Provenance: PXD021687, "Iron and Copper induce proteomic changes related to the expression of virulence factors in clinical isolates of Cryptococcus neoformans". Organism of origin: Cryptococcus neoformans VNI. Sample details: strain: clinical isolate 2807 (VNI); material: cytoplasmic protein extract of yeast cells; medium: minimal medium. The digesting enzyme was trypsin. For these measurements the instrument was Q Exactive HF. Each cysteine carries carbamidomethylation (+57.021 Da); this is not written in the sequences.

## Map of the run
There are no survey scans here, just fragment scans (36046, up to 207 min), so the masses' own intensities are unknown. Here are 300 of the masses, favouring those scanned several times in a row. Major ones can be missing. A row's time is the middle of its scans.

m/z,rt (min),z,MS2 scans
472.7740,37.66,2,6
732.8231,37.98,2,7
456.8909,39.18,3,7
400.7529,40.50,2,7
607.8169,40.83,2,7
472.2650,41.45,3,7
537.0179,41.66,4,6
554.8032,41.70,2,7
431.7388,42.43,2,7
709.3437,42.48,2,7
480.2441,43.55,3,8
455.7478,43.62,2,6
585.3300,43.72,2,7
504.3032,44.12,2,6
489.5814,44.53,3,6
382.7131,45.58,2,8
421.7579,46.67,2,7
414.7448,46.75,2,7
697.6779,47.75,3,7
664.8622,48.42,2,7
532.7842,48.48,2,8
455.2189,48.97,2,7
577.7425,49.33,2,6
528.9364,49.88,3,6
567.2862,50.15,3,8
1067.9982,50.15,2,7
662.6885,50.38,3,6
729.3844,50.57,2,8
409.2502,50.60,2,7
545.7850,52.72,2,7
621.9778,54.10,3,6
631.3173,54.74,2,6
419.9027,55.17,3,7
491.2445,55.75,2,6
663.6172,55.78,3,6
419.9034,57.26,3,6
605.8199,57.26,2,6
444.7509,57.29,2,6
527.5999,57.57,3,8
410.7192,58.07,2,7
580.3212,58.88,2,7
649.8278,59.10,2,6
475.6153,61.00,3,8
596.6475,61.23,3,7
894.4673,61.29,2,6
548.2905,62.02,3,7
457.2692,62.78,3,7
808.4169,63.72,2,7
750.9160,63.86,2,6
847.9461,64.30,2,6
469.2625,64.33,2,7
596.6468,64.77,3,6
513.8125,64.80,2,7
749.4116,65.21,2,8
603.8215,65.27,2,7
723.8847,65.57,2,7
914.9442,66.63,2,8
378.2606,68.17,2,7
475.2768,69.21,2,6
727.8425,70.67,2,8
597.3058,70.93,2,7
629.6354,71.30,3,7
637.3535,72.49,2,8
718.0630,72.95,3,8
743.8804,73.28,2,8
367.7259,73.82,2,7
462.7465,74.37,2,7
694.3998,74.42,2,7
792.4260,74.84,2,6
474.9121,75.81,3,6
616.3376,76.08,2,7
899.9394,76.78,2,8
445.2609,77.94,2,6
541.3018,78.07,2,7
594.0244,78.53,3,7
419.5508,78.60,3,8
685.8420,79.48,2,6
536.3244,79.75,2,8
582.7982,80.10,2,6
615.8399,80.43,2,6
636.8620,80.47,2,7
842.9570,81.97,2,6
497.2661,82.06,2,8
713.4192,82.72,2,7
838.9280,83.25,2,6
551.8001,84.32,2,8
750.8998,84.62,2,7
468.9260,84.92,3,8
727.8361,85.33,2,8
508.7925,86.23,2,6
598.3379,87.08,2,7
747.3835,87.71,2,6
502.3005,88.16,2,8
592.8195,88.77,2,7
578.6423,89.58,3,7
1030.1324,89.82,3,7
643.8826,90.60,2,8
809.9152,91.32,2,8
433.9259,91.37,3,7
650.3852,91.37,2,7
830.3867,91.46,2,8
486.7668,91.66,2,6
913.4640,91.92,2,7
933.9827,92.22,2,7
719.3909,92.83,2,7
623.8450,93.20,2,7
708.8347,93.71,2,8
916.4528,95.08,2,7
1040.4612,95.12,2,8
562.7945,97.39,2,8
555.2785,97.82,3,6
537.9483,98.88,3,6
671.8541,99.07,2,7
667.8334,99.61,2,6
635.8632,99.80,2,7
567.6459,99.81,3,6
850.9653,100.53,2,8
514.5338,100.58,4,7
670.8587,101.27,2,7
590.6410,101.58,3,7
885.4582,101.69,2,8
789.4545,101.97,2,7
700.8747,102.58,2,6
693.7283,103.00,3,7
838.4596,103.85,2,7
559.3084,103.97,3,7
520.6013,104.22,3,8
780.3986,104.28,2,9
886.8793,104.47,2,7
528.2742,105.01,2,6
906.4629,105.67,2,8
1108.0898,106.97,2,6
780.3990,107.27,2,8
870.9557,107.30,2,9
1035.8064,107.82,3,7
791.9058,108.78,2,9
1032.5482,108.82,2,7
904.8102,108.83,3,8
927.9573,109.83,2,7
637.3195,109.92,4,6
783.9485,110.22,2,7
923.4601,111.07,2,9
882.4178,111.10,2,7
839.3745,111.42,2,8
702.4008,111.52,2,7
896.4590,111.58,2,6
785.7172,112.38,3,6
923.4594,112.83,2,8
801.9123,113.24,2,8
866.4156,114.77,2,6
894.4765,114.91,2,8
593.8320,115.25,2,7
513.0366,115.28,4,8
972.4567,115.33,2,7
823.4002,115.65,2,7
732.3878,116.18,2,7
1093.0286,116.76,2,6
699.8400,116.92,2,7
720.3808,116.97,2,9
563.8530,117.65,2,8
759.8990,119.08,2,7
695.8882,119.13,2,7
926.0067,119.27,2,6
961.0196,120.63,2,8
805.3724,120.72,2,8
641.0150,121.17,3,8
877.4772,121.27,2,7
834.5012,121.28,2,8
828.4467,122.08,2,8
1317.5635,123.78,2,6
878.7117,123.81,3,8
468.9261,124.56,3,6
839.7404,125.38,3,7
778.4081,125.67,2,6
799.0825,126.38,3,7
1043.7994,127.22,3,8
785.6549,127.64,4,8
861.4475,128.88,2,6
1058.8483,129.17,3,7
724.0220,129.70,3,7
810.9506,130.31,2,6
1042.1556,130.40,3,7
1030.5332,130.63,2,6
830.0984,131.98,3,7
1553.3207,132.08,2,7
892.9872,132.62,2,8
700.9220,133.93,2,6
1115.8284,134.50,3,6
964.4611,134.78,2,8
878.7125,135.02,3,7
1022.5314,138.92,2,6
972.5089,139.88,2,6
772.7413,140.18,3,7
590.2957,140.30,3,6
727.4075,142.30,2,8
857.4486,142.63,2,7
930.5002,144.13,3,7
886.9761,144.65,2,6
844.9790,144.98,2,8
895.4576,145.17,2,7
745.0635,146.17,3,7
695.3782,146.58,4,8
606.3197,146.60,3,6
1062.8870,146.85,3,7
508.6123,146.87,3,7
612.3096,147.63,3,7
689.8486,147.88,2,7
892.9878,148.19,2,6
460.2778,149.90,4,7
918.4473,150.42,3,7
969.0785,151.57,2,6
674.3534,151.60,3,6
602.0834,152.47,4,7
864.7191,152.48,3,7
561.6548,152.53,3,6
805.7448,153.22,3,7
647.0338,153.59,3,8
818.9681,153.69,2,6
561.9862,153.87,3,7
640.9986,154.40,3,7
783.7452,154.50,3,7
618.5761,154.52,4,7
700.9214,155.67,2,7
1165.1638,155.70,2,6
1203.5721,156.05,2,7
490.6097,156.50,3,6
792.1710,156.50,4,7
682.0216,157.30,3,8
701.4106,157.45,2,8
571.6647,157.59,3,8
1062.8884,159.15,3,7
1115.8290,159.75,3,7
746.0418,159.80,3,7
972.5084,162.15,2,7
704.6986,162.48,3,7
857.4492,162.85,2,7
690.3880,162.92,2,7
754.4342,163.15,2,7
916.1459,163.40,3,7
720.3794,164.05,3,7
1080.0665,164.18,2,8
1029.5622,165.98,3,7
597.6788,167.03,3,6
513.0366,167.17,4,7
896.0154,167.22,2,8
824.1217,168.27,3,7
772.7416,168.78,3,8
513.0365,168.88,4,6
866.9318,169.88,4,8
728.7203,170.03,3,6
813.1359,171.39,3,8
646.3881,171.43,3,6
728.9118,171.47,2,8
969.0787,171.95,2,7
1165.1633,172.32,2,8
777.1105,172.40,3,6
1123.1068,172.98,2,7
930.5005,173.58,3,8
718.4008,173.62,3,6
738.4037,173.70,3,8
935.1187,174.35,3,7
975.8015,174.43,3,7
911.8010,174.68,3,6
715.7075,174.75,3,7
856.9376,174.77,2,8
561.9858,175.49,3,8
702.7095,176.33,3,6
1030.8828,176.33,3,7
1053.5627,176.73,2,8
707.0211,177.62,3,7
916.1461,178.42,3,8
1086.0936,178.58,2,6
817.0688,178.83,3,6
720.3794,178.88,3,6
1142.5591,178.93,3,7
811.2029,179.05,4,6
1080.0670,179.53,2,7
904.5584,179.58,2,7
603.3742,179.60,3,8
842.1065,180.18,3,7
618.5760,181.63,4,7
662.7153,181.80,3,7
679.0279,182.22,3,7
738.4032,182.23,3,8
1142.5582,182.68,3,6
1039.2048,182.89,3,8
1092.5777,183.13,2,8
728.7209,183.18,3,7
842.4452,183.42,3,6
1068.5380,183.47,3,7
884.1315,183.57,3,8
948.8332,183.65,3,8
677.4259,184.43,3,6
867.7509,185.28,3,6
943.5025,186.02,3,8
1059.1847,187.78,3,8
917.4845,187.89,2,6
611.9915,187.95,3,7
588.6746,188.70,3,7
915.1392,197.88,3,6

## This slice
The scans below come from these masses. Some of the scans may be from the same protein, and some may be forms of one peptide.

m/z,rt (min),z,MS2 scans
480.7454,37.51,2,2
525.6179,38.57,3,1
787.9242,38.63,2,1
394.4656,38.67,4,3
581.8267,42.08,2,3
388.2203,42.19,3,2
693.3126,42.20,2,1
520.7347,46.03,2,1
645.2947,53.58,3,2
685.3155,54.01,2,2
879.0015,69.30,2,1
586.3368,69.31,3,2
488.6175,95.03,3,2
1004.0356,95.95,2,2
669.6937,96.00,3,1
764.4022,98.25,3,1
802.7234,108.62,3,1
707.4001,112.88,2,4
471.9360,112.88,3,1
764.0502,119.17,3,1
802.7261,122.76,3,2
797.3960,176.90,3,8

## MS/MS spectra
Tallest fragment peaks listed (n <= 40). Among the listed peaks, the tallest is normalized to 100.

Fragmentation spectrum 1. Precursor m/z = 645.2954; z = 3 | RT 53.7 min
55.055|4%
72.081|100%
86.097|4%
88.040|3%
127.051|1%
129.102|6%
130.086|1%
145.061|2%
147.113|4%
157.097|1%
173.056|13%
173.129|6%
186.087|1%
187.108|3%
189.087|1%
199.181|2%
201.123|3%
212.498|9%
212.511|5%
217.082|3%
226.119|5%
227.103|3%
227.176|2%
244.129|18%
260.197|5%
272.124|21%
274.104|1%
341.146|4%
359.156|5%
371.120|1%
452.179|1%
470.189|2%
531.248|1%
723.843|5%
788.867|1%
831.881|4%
Sequence: DGVSEGQYAHCVNQELK, fairly confident, 90%
Peak identities: 147.113: y1; 260.197: y2; 723.843: y12 2+; 831.881: y14 2+; 173.056: b2; 272.124: b3; 359.156: b4; 129.102: y1-H2O; 130.086: y1-NH3; 341.146: b4-H2O; 470.189: b5-H2O; 88.040: a1; 145.061: a2; 244.129: a3; 157.097: internal GV; 186.087: internal GQ; 187.108: internal VS; 189.087: internal SE-CO; 217.082: internal SE; 274.104: internal SEG; 72.081: imm(V); 86.097: imm(L/I)

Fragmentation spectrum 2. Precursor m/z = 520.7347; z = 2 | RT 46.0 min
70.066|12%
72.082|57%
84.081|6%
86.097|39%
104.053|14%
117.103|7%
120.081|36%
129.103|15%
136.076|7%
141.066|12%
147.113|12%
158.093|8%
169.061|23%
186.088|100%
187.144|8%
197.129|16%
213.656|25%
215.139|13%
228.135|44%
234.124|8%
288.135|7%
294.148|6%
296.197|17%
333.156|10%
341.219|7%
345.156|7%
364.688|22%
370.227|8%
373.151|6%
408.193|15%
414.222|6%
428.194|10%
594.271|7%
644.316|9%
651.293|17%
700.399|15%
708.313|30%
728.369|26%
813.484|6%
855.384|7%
Sequence: ANFGGWNM(+15.99)K, confident, 99%
Peak identities: 147.113: y1; 294.148: y2; 408.193: y3; 594.271: y4; 651.293: y5; 708.313: y6; 855.384: y7; 428.194: y7 2+; 186.088: b2; 333.156: b3; 129.103: y1-H2O; 644.316: y6-CH4SO; 169.061: b2-NH3; 373.151: b4-NH3; 158.093: a2; 84.081: imm(K-NH3); 104.053: imm(M); 120.081: imm(F)

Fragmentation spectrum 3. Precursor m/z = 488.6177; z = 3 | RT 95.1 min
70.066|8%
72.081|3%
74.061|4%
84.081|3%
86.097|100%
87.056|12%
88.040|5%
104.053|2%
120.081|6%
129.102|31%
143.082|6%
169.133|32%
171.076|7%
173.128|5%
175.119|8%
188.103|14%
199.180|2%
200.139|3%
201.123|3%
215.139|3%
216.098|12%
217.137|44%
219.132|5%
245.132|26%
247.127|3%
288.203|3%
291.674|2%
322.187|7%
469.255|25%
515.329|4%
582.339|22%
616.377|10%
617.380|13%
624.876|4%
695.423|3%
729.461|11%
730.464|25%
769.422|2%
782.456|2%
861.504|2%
Sequence: NTGAKPLSILFFR, confident, 99%
Peak identities: 175.119: y1; 322.187: y2; 469.255: y3; 582.339: y4; 291.674: y4 2+; 695.423: y5; 782.456: y6; 624.876: y11 2+; 216.098: b2; 769.422: b8; 87.056: a1; 188.103: a2; 173.128: internal LS-CO; 200.139: internal AK; 201.123: internal LS; 70.066: imm(P); 74.061: imm(T); 84.081: imm(K-NH3); 86.097: imm(L/I); 120.081: imm(F)

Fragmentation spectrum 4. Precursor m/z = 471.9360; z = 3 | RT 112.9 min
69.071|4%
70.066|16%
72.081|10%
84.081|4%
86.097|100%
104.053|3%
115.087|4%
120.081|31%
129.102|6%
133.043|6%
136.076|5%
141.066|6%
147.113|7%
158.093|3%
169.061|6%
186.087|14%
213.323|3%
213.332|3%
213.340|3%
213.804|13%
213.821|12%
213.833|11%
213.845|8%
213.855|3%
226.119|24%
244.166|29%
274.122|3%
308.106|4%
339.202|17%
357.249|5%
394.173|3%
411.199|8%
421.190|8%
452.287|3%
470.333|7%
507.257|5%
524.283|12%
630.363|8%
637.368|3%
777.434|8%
Sequence: ANPQIIFCILPK, confident, 99%
Peak identities: 147.113: y1; 244.166: y2; 357.249: y3; 470.333: y4; 630.363: y5; 777.434: y6; 186.087: b2; 411.199: b4; 524.283: b5; 637.368: b6; 129.102: y1-H2O; 169.061: b2-NH3; 394.173: b4-NH3; 507.257: b5-NH3; 158.093: a2; 226.119: internal PQ; 274.122: internal CI; 308.106: internal FC; 339.202: internal PQI; 421.190: internal IFC; 452.287: internal PQII; 70.066: imm(P); 84.081: imm(K-NH3); 86.097: imm(L/I); 120.081: imm(F); 133.043: imm(C(cam))

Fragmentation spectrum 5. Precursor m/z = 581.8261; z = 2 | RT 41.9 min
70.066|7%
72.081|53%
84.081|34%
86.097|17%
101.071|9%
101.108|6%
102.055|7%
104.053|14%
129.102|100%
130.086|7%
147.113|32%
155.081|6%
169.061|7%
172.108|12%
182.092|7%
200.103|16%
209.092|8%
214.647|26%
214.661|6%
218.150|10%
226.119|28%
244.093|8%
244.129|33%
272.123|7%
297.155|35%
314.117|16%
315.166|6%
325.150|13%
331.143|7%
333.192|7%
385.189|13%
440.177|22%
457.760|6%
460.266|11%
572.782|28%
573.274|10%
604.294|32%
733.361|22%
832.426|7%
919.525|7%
Sequence: KDPSIYQAIK, fairly confident, 90%
Peak identities: 147.113: y1; 919.525: y8; 460.266: y8 2+; 244.129: b2; 832.426: b7; 129.102: y1-H2O; 130.086: y1-NH3; 226.119: b2-H2O; 101.108: a1; 70.066: imm(P); 84.081: imm(K-NH3); 86.097: imm(L/I); 101.071: imm(Q)

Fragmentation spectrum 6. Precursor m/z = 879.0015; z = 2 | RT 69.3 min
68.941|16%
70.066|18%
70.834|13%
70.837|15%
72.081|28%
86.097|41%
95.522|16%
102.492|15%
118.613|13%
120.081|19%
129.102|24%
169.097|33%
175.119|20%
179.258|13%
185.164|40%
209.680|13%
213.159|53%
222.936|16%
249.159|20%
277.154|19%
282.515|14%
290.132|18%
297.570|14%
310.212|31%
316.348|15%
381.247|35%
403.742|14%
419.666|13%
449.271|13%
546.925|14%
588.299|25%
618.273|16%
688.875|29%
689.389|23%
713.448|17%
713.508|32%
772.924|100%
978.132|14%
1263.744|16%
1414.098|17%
Sequence: VLPAPSVIYEGNKTIR, fairly confident, 90%
Peak identities: 175.119: y1; 688.875: y12 2+; 772.924: y14 2+; 213.159: b2; 310.212: b3; 381.247: b4; 185.164: a2; 169.097: internal PA; 249.159: internal IY-CO; 277.154: internal IY; 70.066: imm(P); 72.081: imm(V); 86.097: imm(L/I)

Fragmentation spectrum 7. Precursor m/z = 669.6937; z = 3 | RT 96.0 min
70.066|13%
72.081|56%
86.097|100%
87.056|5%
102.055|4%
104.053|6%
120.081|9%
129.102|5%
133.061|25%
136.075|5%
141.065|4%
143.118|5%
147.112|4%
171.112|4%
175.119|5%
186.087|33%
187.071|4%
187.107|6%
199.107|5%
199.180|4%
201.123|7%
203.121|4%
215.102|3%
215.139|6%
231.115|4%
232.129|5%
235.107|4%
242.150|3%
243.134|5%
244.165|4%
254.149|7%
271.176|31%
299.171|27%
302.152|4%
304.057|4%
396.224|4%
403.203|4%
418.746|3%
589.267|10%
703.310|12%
Sequence: GGALPPSIAVTVAAVNGENNR, fairly confident, 90%
Peak identities: 175.119: y1; 403.203: y3; 589.267: y5; 703.310: y6; 186.087: b3; 299.171: b4; 396.224: b5; 87.056: a2; 271.176: a4; 143.118: internal AV-CO; 171.112: internal AV; 187.071: internal GE; 201.123: internal SI; 242.150: internal GAL; 70.066: imm(P); 72.081: imm(V); 86.097: imm(L/I); 102.055: imm(E)

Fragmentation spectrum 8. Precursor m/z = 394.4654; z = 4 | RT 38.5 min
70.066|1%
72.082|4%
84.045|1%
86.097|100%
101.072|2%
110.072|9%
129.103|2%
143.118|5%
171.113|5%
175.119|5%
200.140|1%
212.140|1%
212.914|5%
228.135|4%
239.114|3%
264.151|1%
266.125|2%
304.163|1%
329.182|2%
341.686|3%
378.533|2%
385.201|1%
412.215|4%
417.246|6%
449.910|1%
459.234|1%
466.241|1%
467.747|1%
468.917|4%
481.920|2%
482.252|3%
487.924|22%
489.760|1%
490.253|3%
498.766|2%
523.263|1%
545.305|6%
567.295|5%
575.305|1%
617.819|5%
Sequence: LGGLTHQVSHQLER, confident, 99%
Peak identities: 175.119: y1; 304.163: y2; 417.246: y3; 545.305: y4; 341.686: y5 2+; 385.201: y6 2+; 498.766: y8 2+; 567.295: y9 2+; 378.533: y9 3+; 617.819: y10 2+; 412.215: y10 3+; 449.910: y11 3+; 468.917: y12 3+; 487.924: y13 3+; 171.113: b2; 228.135: b3; 264.151: y4-H2O 2+; 489.760: y8-H2O 2+; 490.253: y8-NH3 2+; 143.118: a2; 200.140: a3; 239.114: internal TH; 266.125: internal HQ; 329.182: internal GGLT; 466.241: internal THQV; 72.082: imm(V); 84.045: imm(E-H2O); 86.097: imm(L/I); 101.072: imm(Q); 110.072: imm(H)

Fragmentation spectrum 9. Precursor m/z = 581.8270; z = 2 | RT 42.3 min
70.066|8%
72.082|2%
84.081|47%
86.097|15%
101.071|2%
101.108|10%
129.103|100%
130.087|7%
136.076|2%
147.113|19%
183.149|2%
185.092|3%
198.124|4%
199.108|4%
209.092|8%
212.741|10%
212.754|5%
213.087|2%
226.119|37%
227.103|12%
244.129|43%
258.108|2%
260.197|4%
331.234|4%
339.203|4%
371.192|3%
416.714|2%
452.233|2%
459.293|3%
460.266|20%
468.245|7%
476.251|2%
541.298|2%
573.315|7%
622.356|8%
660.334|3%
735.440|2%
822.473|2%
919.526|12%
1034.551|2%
Same precursor as scan 5 and at about the same time. Recurring here: that scan's b2, y1, y8 and y8 2+.
Sequence: KDPSIYQAIK, confident, 99%
Peak identities: 147.113: y1; 260.197: y2; 331.234: y3; 459.293: y4; 622.356: y5; 735.440: y6; 822.473: y7; 919.526: y8; 460.266: y8 2+; 1034.551: y9; 244.129: b2; 541.298: b5; 416.714: b7 2+; 452.233: b8 2+; 129.103: y1-H2O; 130.087: y1-NH3; 226.119: b2-H2O; 227.103: b2-NH3; 101.108: a1; 573.315: precursor-NH3 2+; 185.092: internal PS; 213.087: internal DP; 476.251: internal IYQA; 660.334: internal PSIYQA; 70.066: imm(P); 84.081: imm(K-NH3); 86.097: imm(L/I); 101.071: imm(Q); 136.076: imm(Y)

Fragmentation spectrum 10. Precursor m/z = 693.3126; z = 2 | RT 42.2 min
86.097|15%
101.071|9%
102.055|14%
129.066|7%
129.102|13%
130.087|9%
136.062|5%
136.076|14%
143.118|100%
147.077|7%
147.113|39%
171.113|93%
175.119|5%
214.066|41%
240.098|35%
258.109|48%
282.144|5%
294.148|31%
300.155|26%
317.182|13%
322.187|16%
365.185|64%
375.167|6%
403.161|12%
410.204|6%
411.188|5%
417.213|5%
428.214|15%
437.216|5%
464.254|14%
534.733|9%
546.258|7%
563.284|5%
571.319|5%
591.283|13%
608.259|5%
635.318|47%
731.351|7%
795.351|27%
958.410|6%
Sequence: GIEQYCGNVAM(+15.99)K, confident, 99%
Peak identities: 147.113: y1; 294.148: y2; 365.185: y3; 464.254: y4; 635.318: y6; 795.351: y7; 958.410: y8; 608.259: y10 2+; 171.113: b2; 300.155: b3; 428.214: b4; 591.283: b5; 129.102: y1-H2O; 130.087: y1-NH3; 571.319: y6-CH4SO; 731.351: y7-CH4SO; 282.144: b3-H2O; 410.204: b4-H2O; 411.188: b4-NH3; 143.118: a2; 563.284: a5; 240.098: internal EQ-H2O; 258.109: internal EQ; 86.097: imm(L/I); 101.071: imm(Q); 102.055: imm(E); 136.076: imm(Y)

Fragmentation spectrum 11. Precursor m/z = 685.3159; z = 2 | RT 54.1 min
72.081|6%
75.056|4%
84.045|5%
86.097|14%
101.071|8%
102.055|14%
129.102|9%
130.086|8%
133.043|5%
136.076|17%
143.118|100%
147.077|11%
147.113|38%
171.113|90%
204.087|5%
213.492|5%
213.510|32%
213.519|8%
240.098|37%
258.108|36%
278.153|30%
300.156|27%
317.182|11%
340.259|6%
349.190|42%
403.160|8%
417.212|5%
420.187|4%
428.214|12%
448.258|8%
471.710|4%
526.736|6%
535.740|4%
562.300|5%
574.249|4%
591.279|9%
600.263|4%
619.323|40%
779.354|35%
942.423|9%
Compared with scan 10, this peptide measures about 15.99 Da lighter. Recurring here: scan 10's b2, b3, b4, b5 and y1. Moved by the same mass: that scan's y2 to 278.153, y3 to 349.190, y4 to 448.258, y6 to 619.323, y7 to 779.354.
Sequence: GIEQYCGNVAMK, confident, 99%
Peak identities: 147.113: y1; 278.153: y2; 349.190: y3; 448.258: y4; 562.300: y5; 619.323: y6; 779.354: y7; 942.423: y8; 471.710: y8 2+; 535.740: y9 2+; 600.263: y10 2+; 171.113: b2; 300.156: b3; 428.214: b4; 591.279: b5; 129.102: y1-H2O; 130.086: y1-NH3; 574.249: b5-NH3; 143.118: a2; 240.098: internal EQ-H2O; 258.108: internal EQ; 72.081: imm(V); 84.045: imm(E-H2O); 86.097: imm(L/I); 101.071: imm(Q); 102.055: imm(E); 133.043: imm(C(cam)); 136.076: imm(Y)

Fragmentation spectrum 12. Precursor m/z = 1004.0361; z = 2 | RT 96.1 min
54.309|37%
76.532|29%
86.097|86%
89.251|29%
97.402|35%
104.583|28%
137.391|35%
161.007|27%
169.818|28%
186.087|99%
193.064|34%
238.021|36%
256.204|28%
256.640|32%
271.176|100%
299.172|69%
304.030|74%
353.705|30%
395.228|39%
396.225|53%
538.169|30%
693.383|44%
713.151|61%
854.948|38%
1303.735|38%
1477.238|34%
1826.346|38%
The same neutral mass as scan 7, at another charge and at about the same time. The peaks in common include that scan's b3, b4 and b5.
Sequence: GGALPPSIAVTVAAVNGENNR, tentative, 60%; alternatively something else, tentative, 40%
Peak identities: 854.948: y17 2+; 186.087: b3; 299.172: b4; 396.225: b5; 271.176: a4; 395.228: internal LPPS; 86.097: imm(L/I)

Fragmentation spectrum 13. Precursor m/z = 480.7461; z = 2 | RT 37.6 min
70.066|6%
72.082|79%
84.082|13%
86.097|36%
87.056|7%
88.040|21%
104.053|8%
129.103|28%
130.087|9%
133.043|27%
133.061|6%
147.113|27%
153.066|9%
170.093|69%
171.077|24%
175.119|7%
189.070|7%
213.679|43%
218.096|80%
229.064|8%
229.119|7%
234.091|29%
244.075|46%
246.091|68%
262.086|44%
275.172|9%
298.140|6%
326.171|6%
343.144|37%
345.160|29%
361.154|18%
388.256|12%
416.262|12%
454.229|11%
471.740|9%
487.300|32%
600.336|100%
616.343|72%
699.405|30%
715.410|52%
Sequence: CTVPDLQK, confident, 99%
Peak identities: 147.113: y1; 275.172: y2; 388.256: y3; 600.336: y5; 699.405: y6; 262.086: b2; 361.154: b3; 129.103: y1-H2O; 130.087: y1-NH3; 244.075: b2-H2O; 343.144: b3-H2O; 133.043: a1; 234.091: a2; 471.740: precursor-H2O 2+; 229.119: internal DL; 326.171: internal PDL; 454.229: internal PDLQ; 70.066: imm(P); 72.082: imm(V); 84.082: imm(K-NH3); 86.097: imm(L/I); 88.040: imm(D)
Likely interfering peptide: NMVEAAAVR (2+), giving 175.119: y1; 246.091: b2; 345.160: b3; 416.262: y4; 487.300: y5; 616.343: y6; 715.410: y7

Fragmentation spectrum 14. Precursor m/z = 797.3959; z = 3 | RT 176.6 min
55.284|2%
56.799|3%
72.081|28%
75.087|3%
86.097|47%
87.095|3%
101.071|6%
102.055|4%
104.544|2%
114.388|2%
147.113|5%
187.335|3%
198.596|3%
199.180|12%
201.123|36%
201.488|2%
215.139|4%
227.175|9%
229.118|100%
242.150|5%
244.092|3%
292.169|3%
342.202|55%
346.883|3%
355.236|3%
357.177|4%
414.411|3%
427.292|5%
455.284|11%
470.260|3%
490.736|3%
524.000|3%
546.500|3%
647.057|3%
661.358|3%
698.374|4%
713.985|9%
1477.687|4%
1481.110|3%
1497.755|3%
Sequence: VEIIQDLENMMATHIQTFEK, fairly confident, 90%
Peak identities: 147.113: y1; 229.118: b2; 342.202: b3; 455.284: b4; 698.374: b6; 201.123: a2; 427.292: a4; 199.180: internal II-CO; 227.175: internal II; 242.150: internal IQ; 244.092: internal QD; 355.236: internal IIQ; 357.177: internal IQD; 470.260: internal IIQD; 72.081: imm(V); 86.097: imm(L/I); 101.071: imm(Q); 102.055: imm(E)

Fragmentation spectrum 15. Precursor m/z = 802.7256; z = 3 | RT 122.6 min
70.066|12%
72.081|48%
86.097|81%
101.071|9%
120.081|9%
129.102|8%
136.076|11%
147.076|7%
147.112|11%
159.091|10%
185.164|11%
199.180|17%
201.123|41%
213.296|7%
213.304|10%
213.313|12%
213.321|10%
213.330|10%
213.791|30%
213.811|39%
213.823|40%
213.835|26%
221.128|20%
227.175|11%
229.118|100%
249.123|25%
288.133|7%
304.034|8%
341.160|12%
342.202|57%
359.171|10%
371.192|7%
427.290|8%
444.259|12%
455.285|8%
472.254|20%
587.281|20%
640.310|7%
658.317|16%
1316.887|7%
Sequence: VEIIQDLENMM(+15.99)ATHIQTFEK, tentative, 40%; alternatively VEIIQDLENM(+15.99)MATHIQTFEK, doubtful, 20%; alternatively something else, tentative, 40%
Too few site-determining ions to place the modification firmly.
Peak identities for the leading candidate: 147.112: y1; 229.118: b2; 342.202: b3; 455.285: b4; 129.102: y1-H2O; 201.123: a2; 427.290: a4; 199.180: internal II-CO; 221.128: internal TF-CO; 227.175: internal II; 249.123: internal TF; 72.081: imm(V); 86.097: imm(L/I); 101.071: imm(Q); 120.081: imm(F)

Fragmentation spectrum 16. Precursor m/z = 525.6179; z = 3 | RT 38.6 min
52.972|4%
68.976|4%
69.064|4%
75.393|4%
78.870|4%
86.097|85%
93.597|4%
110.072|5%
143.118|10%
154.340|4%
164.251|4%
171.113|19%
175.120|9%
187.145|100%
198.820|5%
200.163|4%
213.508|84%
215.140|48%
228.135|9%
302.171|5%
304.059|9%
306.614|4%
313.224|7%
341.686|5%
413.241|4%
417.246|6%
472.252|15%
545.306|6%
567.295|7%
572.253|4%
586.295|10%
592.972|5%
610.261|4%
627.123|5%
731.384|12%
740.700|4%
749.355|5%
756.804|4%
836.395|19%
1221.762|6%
Same neutral mass as scan 8, at another charge and at about the same time. Recurring here: scan 8's b2, b3, y1, y3, y4, y5 2+ and y9 2+.
Sequence: LGGLTHQVSHQLER, confident, 99%
Peak identities: 175.120: y1; 417.246: y3; 545.306: y4; 341.686: y5 2+; 567.295: y9 2+; 731.384: y13 2+; 171.113: b2; 228.135: b3; 143.118: a2; 86.097: imm(L/I); 110.072: imm(H)

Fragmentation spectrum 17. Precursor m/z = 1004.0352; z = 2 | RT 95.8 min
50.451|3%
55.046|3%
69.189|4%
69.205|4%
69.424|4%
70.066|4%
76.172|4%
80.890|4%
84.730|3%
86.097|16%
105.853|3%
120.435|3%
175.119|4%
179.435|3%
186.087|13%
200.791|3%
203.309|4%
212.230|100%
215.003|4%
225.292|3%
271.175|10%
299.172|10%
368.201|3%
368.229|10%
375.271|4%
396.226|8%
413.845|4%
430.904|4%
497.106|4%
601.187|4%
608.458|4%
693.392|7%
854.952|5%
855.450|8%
Same neutral mass as scan 7, at another charge and at about the same time. Recurring here: scan 7's b3, b4, b5 and y1.
Sequence: GGALPPSIAVTVAAVNGENNR, fairly confident, 90%
Peak identities: 175.119: y1; 854.952: y17 2+; 186.087: b3; 299.172: b4; 396.226: b5; 693.392: b8; 271.175: a4; 368.229: a5; 70.066: imm(P); 86.097: imm(L/I); 855.450: y17 2+ iso1

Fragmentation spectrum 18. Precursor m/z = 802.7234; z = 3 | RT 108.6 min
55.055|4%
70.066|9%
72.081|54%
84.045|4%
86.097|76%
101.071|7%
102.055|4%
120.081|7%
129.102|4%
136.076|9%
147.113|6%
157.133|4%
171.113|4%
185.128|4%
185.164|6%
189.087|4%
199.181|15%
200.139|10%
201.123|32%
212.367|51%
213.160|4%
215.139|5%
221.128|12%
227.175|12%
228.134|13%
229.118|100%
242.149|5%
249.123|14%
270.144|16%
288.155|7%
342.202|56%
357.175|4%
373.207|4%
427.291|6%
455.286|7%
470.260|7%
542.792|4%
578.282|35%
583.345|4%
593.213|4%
Against scan 14, the neutral mass is about 15.98 Da heavier. Recurring here: that scan's b2, b3, b4 and y1.
Sequence: VEIIQDLENMM(+15.99)ATHIQTFEK, tentative, 50%; alternatively VEIIQDLENM(+15.99)MATHIQTFEK, doubtful, 35%; alternatively something else, doubtful, 15%
Too few site-determining ions to place the modification firmly.
Peak identities for the leading candidate: 147.113: y1; 229.118: b2; 342.202: b3; 455.286: b4; 583.345: b5; 129.102: y1-H2O; 201.123: a2; 427.291: a4; 199.181: internal II-CO; 221.128: internal TF-CO; 227.175: internal II; 242.149: internal IQ; 249.123: internal TF; 357.175: internal IQD; 470.260: internal IIQD; 72.081: imm(V); 84.045: imm(E-H2O); 86.097: imm(L/I); 101.071: imm(Q); 102.055: imm(E); 120.081: imm(F)

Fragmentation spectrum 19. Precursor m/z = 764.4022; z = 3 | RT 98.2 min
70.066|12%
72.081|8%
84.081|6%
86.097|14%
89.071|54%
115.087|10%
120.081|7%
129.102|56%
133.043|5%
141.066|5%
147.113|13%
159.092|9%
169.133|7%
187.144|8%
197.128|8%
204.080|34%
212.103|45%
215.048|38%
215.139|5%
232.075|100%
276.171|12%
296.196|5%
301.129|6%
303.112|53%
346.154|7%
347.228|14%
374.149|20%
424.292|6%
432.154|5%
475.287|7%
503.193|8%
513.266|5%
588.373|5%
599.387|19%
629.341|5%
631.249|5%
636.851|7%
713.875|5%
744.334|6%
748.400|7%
Sequence: ACAAEQLFKPVVTQCLQSLK, confident, 99%
Peak identities: 147.113: y1; 347.228: y3; 475.287: y4; 588.373: y5; 748.400: y6; 636.851: y11 2+; 232.075: b2; 303.112: b3; 374.149: b4; 503.193: b5; 631.249: b6; 744.334: b7; 129.102: y1-H2O; 204.080: a2; 346.154: a4; 169.133: internal PV-CO; 197.128: internal PV; 276.171: internal FK; 296.196: internal PVV; 424.292: internal KPVV; 432.154: internal CAAE; 70.066: imm(P); 72.081: imm(V); 84.081: imm(K-NH3); 86.097: imm(L/I); 120.081: imm(F); 133.043: imm(C(cam))

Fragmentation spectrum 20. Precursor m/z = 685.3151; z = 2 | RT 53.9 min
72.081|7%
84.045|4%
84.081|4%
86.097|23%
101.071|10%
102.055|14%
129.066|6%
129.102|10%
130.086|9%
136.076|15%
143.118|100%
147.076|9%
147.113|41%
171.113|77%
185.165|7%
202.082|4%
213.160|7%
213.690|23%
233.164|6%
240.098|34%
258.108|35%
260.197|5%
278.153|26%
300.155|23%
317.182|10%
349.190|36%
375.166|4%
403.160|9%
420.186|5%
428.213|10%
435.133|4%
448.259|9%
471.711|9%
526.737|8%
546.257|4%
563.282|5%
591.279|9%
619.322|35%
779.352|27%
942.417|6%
Same precursor as scan 11 and at about the same time. The peaks in common include that scan's y1, y2, y3, y4, y6, y7, y8 and y8 2+.
Sequence: GIEQYCGNVAMK, confident, 99%
Peak identities: 147.113: y1; 278.153: y2; 349.190: y3; 448.259: y4; 619.322: y6; 779.352: y7; 942.417: y8; 471.711: y8 2+; 171.113: b2; 300.155: b3; 428.213: b4; 591.279: b5; 129.102: y1-H2O; 130.086: y1-NH3; 143.118: a2; 563.282: a5; 240.098: internal EQ-H2O; 258.108: internal EQ; 72.081: imm(V); 84.045: imm(E-H2O); 84.081: imm(K-NH3); 86.097: imm(L/I); 101.071: imm(Q); 102.055: imm(E); 136.076: imm(Y)

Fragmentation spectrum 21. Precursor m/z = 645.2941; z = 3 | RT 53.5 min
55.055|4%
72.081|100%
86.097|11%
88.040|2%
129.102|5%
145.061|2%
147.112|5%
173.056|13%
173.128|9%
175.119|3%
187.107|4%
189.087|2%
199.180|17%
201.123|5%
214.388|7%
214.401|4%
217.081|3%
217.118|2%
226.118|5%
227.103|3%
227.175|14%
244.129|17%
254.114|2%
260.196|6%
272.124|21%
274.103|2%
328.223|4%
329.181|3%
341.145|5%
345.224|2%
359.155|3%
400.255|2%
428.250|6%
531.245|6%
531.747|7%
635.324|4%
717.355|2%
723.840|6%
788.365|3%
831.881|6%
Same precursor as scan 1 and at about the same time. The peaks in common include that scan's b2, b3, b4, y1, y2, y12 2+ and y14 2+.
Sequence: DGVSEGQYAHCVNQELK, fairly confident, 90%
Peak identities: 147.112: y1; 260.196: y2; 723.840: y12 2+; 788.365: y13 2+; 831.881: y14 2+; 173.056: b2; 272.124: b3; 359.155: b4; 129.102: y1-H2O; 254.114: b3-H2O; 341.145: b4-H2O; 88.040: a1; 145.061: a2; 244.129: a3; 187.107: internal VS; 189.087: internal SE-CO; 217.081: internal SE; 274.103: internal SEG; 72.081: imm(V); 86.097: imm(L/I)

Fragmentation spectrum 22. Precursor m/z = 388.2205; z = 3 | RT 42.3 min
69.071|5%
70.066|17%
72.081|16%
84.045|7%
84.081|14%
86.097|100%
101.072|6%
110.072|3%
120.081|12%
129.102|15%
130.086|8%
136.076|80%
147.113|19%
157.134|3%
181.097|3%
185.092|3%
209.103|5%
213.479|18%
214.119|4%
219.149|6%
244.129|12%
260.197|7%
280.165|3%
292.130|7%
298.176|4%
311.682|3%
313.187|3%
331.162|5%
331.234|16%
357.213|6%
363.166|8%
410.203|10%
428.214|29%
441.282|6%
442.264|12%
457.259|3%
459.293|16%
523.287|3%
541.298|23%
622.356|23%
The same neutral mass as scan 9, in a different charge state and at about the same time. Shared peaks include scan 9's b2, b5, y1, y2, y3, y4 and y5.
Sequence: KDPSIYQAIK, confident, 99%
Peak identities: 147.113: y1; 260.197: y2; 331.234: y3; 459.293: y4; 622.356: y5; 311.682: y5 2+; 244.129: b2; 428.214: b4; 541.298: b5; 129.102: y1-H2O; 130.086: y1-NH3; 441.282: y4-H2O; 442.264: y4-NH3; 410.203: b4-H2O; 523.287: b5-H2O; 313.187: a3; 185.092: internal PS; 280.165: internal PSI-H2O; 292.130: internal YQ; 298.176: internal PSI; 363.166: internal YQA; 70.066: imm(P); 84.045: imm(Q-NH3); 84.081: imm(K-NH3); 86.097: imm(L/I); 101.072: imm(Q); 136.076: imm(Y)

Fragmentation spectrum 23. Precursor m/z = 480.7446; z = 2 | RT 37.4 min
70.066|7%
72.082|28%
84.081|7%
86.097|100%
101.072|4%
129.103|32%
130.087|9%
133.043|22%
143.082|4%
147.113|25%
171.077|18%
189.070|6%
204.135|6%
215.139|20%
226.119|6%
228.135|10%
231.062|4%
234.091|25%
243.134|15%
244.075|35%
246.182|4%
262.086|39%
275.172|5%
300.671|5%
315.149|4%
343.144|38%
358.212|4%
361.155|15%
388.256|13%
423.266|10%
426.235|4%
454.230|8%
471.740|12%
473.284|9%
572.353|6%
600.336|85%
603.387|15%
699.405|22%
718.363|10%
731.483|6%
The same precursor as scan 13 and at about the same time. The peaks in common include scan 13's b2, b3, y1, y2, y3, y5 and y6.
Sequence: CTVPDLQK, confident, 99%
Peak identities: 147.113: y1; 275.172: y2; 388.256: y3; 600.336: y5; 300.671: y5 2+; 699.405: y6; 262.086: b2; 361.155: b3; 129.103: y1-H2O; 130.087: y1-NH3; 244.075: b2-H2O; 343.144: b3-H2O; 133.043: a1; 234.091: a2; 471.740: precursor-H2O 2+; 454.230: internal PDLQ; 70.066: imm(P); 72.082: imm(V); 84.081: imm(K-NH3); 86.097: imm(L/I); 101.072: imm(Q)

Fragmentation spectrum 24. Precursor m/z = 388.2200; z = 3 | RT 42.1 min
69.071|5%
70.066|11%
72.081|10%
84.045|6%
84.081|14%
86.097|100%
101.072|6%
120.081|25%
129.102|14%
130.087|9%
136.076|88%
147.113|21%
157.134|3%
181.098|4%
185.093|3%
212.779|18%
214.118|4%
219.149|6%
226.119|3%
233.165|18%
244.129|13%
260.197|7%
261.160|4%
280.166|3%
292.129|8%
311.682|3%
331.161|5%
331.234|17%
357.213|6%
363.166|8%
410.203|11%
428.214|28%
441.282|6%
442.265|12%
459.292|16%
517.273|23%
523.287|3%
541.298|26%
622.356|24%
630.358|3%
Same neutral mass as scan 9, in a different charge state and at about the same time. Recurring here: scan 9's b2, b5, y1, y2, y3, y4 and y5.
Sequence: KDPSIYQAIK, confident, 99%
Peak identities: 147.113: y1; 260.197: y2; 331.234: y3; 459.292: y4; 622.356: y5; 311.682: y5 2+; 244.129: b2; 428.214: b4; 541.298: b5; 129.102: y1-H2O; 130.087: y1-NH3; 441.282: y4-H2O; 442.265: y4-NH3; 226.119: b2-H2O; 410.203: b4-H2O; 523.287: b5-H2O; 185.093: internal PS; 292.129: internal YQ; 363.166: internal YQA; 70.066: imm(P); 84.045: imm(Q-NH3); 84.081: imm(K-NH3); 86.097: imm(L/I); 101.072: imm(Q); 136.076: imm(Y)

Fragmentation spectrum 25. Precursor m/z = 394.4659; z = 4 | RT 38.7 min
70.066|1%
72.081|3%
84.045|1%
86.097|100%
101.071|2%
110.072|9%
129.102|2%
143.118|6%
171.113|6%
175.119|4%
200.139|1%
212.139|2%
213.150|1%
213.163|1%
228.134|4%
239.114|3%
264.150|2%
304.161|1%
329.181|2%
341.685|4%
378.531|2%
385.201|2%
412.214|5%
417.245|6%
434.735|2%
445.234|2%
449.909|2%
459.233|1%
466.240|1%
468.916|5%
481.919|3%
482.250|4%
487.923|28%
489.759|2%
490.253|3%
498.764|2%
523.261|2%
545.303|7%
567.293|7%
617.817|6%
Same precursor as scan 8 and at about the same time. Recurring here: scan 8's y8 2+, y9 2+, y9 3+, y10 2+, y10 3+, y11 3+, y12 3+ and y13 3+.
Sequence: LGGLTHQVSHQLER, confident, 99%
Peak identities: 175.119: y1; 304.161: y2; 417.245: y3; 545.303: y4; 341.685: y5 2+; 385.201: y6 2+; 434.735: y7 2+; 498.764: y8 2+; 567.293: y9 2+; 378.531: y9 3+; 617.817: y10 2+; 412.214: y10 3+; 449.909: y11 3+; 468.916: y12 3+; 487.923: y13 3+; 171.113: b2; 228.134: b3; 264.150: y4-H2O 2+; 489.759: y8-H2O 2+; 490.253: y8-NH3 2+; 143.118: a2; 200.139: a3; 239.114: internal TH; 329.181: internal GGLT; 466.240: internal THQV; 72.081: imm(V); 84.045: imm(E-H2O); 86.097: imm(L/I); 101.071: imm(Q); 110.072: imm(H)

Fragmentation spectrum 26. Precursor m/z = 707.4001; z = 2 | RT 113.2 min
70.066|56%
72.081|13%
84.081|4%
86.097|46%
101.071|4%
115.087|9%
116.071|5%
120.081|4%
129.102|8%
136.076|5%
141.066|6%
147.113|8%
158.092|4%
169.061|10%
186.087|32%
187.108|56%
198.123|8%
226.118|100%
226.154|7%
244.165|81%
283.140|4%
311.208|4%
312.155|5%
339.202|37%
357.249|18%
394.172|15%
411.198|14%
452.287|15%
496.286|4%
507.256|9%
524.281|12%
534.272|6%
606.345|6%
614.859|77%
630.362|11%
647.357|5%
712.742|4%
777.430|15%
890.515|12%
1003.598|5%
Same neutral mass as scan 4, at another charge and at about the same time. Shared peaks include that scan's b2, b4, b5, y1, y2, y3, y5 and y6.
Sequence: ANPQIIFCILPK, confident, 99%
Peak identities: 147.113: y1; 244.165: y2; 357.249: y3; 630.362: y5; 777.430: y6; 890.515: y7; 1003.598: y8; 614.859: y10 2+; 186.087: b2; 283.140: b3; 411.198: b4; 524.281: b5; 129.102: y1-H2O; 226.154: y2-H2O; 606.345: y10-NH3 2+; 169.061: b2-NH3; 394.172: b4-NH3; 507.256: b5-NH3; 158.092: a2; 496.286: a5; 198.123: internal PQ-CO; 226.118: internal PQ; 339.202: internal PQI; 452.287: internal PQII; 534.272: internal IIFC; 70.066: imm(P); 84.081: imm(K-NH3); 86.097: imm(L/I); 101.071: imm(Q); 120.081: imm(F)

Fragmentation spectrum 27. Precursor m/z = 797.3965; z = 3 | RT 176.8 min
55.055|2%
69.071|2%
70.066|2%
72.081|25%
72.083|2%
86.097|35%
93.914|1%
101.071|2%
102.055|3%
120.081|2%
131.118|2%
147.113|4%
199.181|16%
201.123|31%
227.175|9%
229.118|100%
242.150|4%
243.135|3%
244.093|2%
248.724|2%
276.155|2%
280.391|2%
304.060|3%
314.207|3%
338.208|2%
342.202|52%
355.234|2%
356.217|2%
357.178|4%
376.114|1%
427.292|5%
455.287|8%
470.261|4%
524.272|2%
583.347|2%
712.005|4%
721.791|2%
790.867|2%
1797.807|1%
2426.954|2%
The same precursor as scan 14 and at about the same time. Recurring here: that scan's b2, b3, b4 and y1.
Sequence: VEIIQDLENMMATHIQTFEK, fairly confident, 90%
Peak identities: 147.113: y1; 276.155: y2; 524.272: y4; 229.118: b2; 342.202: b3; 455.287: b4; 583.347: b5; 201.123: a2; 314.207: a3; 427.292: a4; 199.181: internal II-CO; 227.175: internal II; 242.150: internal IQ; 243.135: internal EI; 244.093: internal QD; 338.208: internal EII-H2O; 355.234: internal IIQ; 356.217: internal EII; 357.178: internal IQD; 470.261: internal IIQD; 72.081: imm(V); 86.097: imm(L/I); 101.071: imm(Q); 102.055: imm(E); 120.081: imm(F)

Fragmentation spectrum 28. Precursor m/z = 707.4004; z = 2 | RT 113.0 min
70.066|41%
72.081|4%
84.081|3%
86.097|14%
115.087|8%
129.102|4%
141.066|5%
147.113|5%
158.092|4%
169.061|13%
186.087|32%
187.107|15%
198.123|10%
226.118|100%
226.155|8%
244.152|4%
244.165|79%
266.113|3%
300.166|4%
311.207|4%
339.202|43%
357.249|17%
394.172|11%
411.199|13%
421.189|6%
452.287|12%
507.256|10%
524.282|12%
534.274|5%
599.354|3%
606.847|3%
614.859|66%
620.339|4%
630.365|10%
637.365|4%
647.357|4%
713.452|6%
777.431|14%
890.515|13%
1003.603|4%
The same neutral mass as scan 4, in a different charge state and at about the same time. Recurring here: scan 4's b4, b5, b6, y1, y2, y3, y5 and y6.
Sequence: ANPQIIFCILPK, confident, 99%
Peak identities: 147.113: y1; 244.165: y2; 357.249: y3; 630.365: y5; 777.431: y6; 890.515: y7; 1003.603: y8; 614.859: y10 2+; 186.087: b2; 411.199: b4; 524.282: b5; 637.365: b6; 129.102: y1-H2O; 226.155: y2-H2O; 169.061: b2-NH3; 266.113: b3-NH3; 394.172: b4-NH3; 507.256: b5-NH3; 620.339: b6-NH3; 158.092: a2; 198.123: internal PQ-CO; 226.118: internal PQ; 339.202: internal PQI; 421.189: internal IFC; 452.287: internal PQII; 534.274: internal IIFC; 599.354: internal PQIIF; 70.066: imm(P); 84.081: imm(K-NH3); 86.097: imm(L/I)

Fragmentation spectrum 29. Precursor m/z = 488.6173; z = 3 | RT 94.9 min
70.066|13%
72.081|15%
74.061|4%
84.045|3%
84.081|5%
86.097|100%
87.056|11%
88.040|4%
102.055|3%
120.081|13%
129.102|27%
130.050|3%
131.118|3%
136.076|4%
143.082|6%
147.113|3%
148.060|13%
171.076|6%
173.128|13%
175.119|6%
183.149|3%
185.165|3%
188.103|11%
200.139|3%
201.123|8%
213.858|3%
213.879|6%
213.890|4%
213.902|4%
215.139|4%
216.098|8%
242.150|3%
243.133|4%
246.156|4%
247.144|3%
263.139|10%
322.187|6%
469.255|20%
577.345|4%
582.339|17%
Same precursor as scan 3 and at about the same time. Shared peaks include scan 3's b2, y1, y2, y3 and y4.
Sequence: NTGAKPLSILFFR, fairly confident, 90%
Peak identities: 175.119: y1; 322.187: y2; 469.255: y3; 582.339: y4; 216.098: b2; 87.056: a1; 188.103: a2; 173.128: internal LS-CO; 200.139: internal AK; 201.123: internal LS; 70.066: imm(P); 74.061: imm(T); 84.081: imm(K-NH3); 86.097: imm(L/I); 120.081: imm(F)

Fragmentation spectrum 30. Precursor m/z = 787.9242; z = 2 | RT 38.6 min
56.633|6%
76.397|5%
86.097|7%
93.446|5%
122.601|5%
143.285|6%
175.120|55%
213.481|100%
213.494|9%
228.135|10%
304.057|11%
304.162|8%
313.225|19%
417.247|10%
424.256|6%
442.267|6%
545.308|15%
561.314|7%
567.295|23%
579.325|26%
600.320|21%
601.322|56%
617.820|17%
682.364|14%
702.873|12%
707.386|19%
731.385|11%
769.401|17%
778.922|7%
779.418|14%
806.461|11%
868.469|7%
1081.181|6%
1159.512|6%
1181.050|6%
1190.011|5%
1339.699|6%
Same neutral mass as scan 25, at another charge and at about the same time. The peaks in common include that scan's b3, y1, y2, y3, y4, y9 2+ and y10 2+.
Sequence: LGGLTHQVSHQLER, confident, 99%
Peak identities: 175.120: y1; 304.162: y2; 417.247: y3; 545.308: y4; 682.364: y5; 769.401: y6; 868.469: y7; 567.295: y9 2+; 617.820: y10 2+; 702.873: y12 2+; 731.385: y13 2+; 228.135: b3; 442.267: b5; 579.325: b6; 707.386: b7; 806.461: b8; 424.256: b5-H2O; 561.314: b6-H2O; 778.922: precursor-H2O 2+; 779.418: precursor-NH3 2+; 86.097: imm(L/I)

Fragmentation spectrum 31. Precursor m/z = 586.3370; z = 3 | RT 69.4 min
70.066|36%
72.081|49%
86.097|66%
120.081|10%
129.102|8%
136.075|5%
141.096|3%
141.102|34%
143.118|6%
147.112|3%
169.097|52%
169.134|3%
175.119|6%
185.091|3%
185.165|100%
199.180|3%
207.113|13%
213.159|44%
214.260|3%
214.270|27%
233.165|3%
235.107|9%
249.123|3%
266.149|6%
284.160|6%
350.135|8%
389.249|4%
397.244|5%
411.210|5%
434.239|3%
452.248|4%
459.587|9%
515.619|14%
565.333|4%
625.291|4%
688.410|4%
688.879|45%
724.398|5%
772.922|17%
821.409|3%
Same neutral mass as scan 6, in a different charge state and at about the same time. The peaks in common include scan 6's b2, y1, y12 2+ and y14 2+.
Sequence: VLPAPSVIYEGNKTIR, fairly confident, 90%
Peak identities: 175.119: y1; 389.249: y3; 688.410: y6; 688.879: y12 2+; 724.398: y13 2+; 772.922: y14 2+; 515.619: y14 3+; 213.159: b2; 565.333: b6; 185.165: a2; 141.102: internal PA-CO; 169.097: internal PA; 185.091: internal PS; 266.149: internal PAP; 284.160: internal PSV; 350.135: internal YEG; 397.244: internal PSVI; 452.248: internal PAPSV; 70.066: imm(P); 72.081: imm(V); 86.097: imm(L/I); 136.075: imm(Y)

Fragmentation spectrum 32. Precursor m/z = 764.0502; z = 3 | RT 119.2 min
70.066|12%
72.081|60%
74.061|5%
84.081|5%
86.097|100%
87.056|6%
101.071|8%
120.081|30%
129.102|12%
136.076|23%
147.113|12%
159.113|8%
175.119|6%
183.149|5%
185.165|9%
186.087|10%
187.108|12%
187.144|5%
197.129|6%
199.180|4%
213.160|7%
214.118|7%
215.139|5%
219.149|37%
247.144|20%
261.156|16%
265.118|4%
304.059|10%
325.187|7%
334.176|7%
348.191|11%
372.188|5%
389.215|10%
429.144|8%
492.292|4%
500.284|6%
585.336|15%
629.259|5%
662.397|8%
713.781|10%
Sequence: FVTYFVNVLGQYNCPVQNK, fairly confident, 90%
Peak identities: 147.113: y1; 74.061: y1 2+; 261.156: y2; 389.215: y3; 585.336: y5; 247.144: b2; 348.191: b3; 129.102: y1-H2O; 372.188: y3-NH3; 219.149: a2; 185.165: internal VL-CO; 186.087: internal GQ; 197.129: internal PV; 213.160: internal VL; 214.118: internal VN; 265.118: internal TY; 325.187: internal PVQ; 70.066: imm(P); 72.081: imm(V); 84.081: imm(K-NH3); 86.097: imm(L/I); 87.056: imm(N); 101.071: imm(Q); 120.081: imm(F); 136.076: imm(Y)

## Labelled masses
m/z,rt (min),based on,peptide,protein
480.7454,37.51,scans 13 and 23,CTVPDLQK,Argonaute (J9VW13)
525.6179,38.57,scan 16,LGGLTHQVSHQLER,Argonaute (J9VW13)
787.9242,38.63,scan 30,LGGLTHQVSHQLER,Argonaute (J9VW13)
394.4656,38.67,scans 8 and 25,LGGLTHQVSHQLER,Argonaute (J9VW13)
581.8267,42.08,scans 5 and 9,KDPSIYQAIK,Argonaute (J9VW13)
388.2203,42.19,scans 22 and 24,KDPSIYQAIK,Argonaute (J9VW13)
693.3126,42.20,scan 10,GIEQYCGNVAM(+15.99)K,Argonaute (J9VW13)
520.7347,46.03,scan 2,ANFGGWNM(+15.99)K,Argonaute (J9VW13)
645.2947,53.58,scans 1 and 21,DGVSEGQYAHCVNQELK,Argonaute (J9VW13)
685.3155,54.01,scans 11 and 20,GIEQYCGNVAMK,Argonaute (J9VW13)
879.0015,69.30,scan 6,VLPAPSVIYEGNKTIR,Argonaute (J9VW13)
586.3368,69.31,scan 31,VLPAPSVIYEGNKTIR,Argonaute (J9VW13)
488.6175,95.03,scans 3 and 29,NTGAKPLSILFFR,Argonaute (J9VW13)
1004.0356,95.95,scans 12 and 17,GGALPPSIAVTVAAVNGENNR,Argonaute (J9VW13)
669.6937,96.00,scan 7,GGALPPSIAVTVAAVNGENNR,Argonaute (J9VW13)
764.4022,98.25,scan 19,ACAAEQLFKPVVTQCLQSLK,Argonaute (J9VW13)
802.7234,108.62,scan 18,VEIIQDLENMM(+15.99)ATHIQTFEK (site uncertain),Argonaute (J9VW13)
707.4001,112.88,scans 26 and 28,ANPQIIFCILPK,Argonaute (J9VW13)
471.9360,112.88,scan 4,ANPQIIFCILPK,Argonaute (J9VW13)
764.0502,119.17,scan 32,FVTYFVNVLGQYNCPVQNK,Argonaute (J9VW13)
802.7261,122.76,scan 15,VEIIQDLENMM(+15.99)ATHIQTFEK (only a guess),"Argonaute (J9VW13), if the peptide is right"
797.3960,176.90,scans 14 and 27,VEIIQDLENMMATHIQTFEK,Argonaute (J9VW13)

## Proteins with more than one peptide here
- Scans 1, 2, 3, 4, 5, 6, 7, 8, 9, 10, 11, 13, 14, 16, 17, 18, 19, 20, 21, 22, 23, 24, 25, 26, 27, 28, 29, 30, 31 and 32: 13 peptides of Argonaute (CNAG_04609, J9VW13). These scans cover residues 470-494, 517-543, 578-619, 625-636, 641-654, 670-690 and 702-751 of its 927 residues. Scans 12 and 15 may belong here too.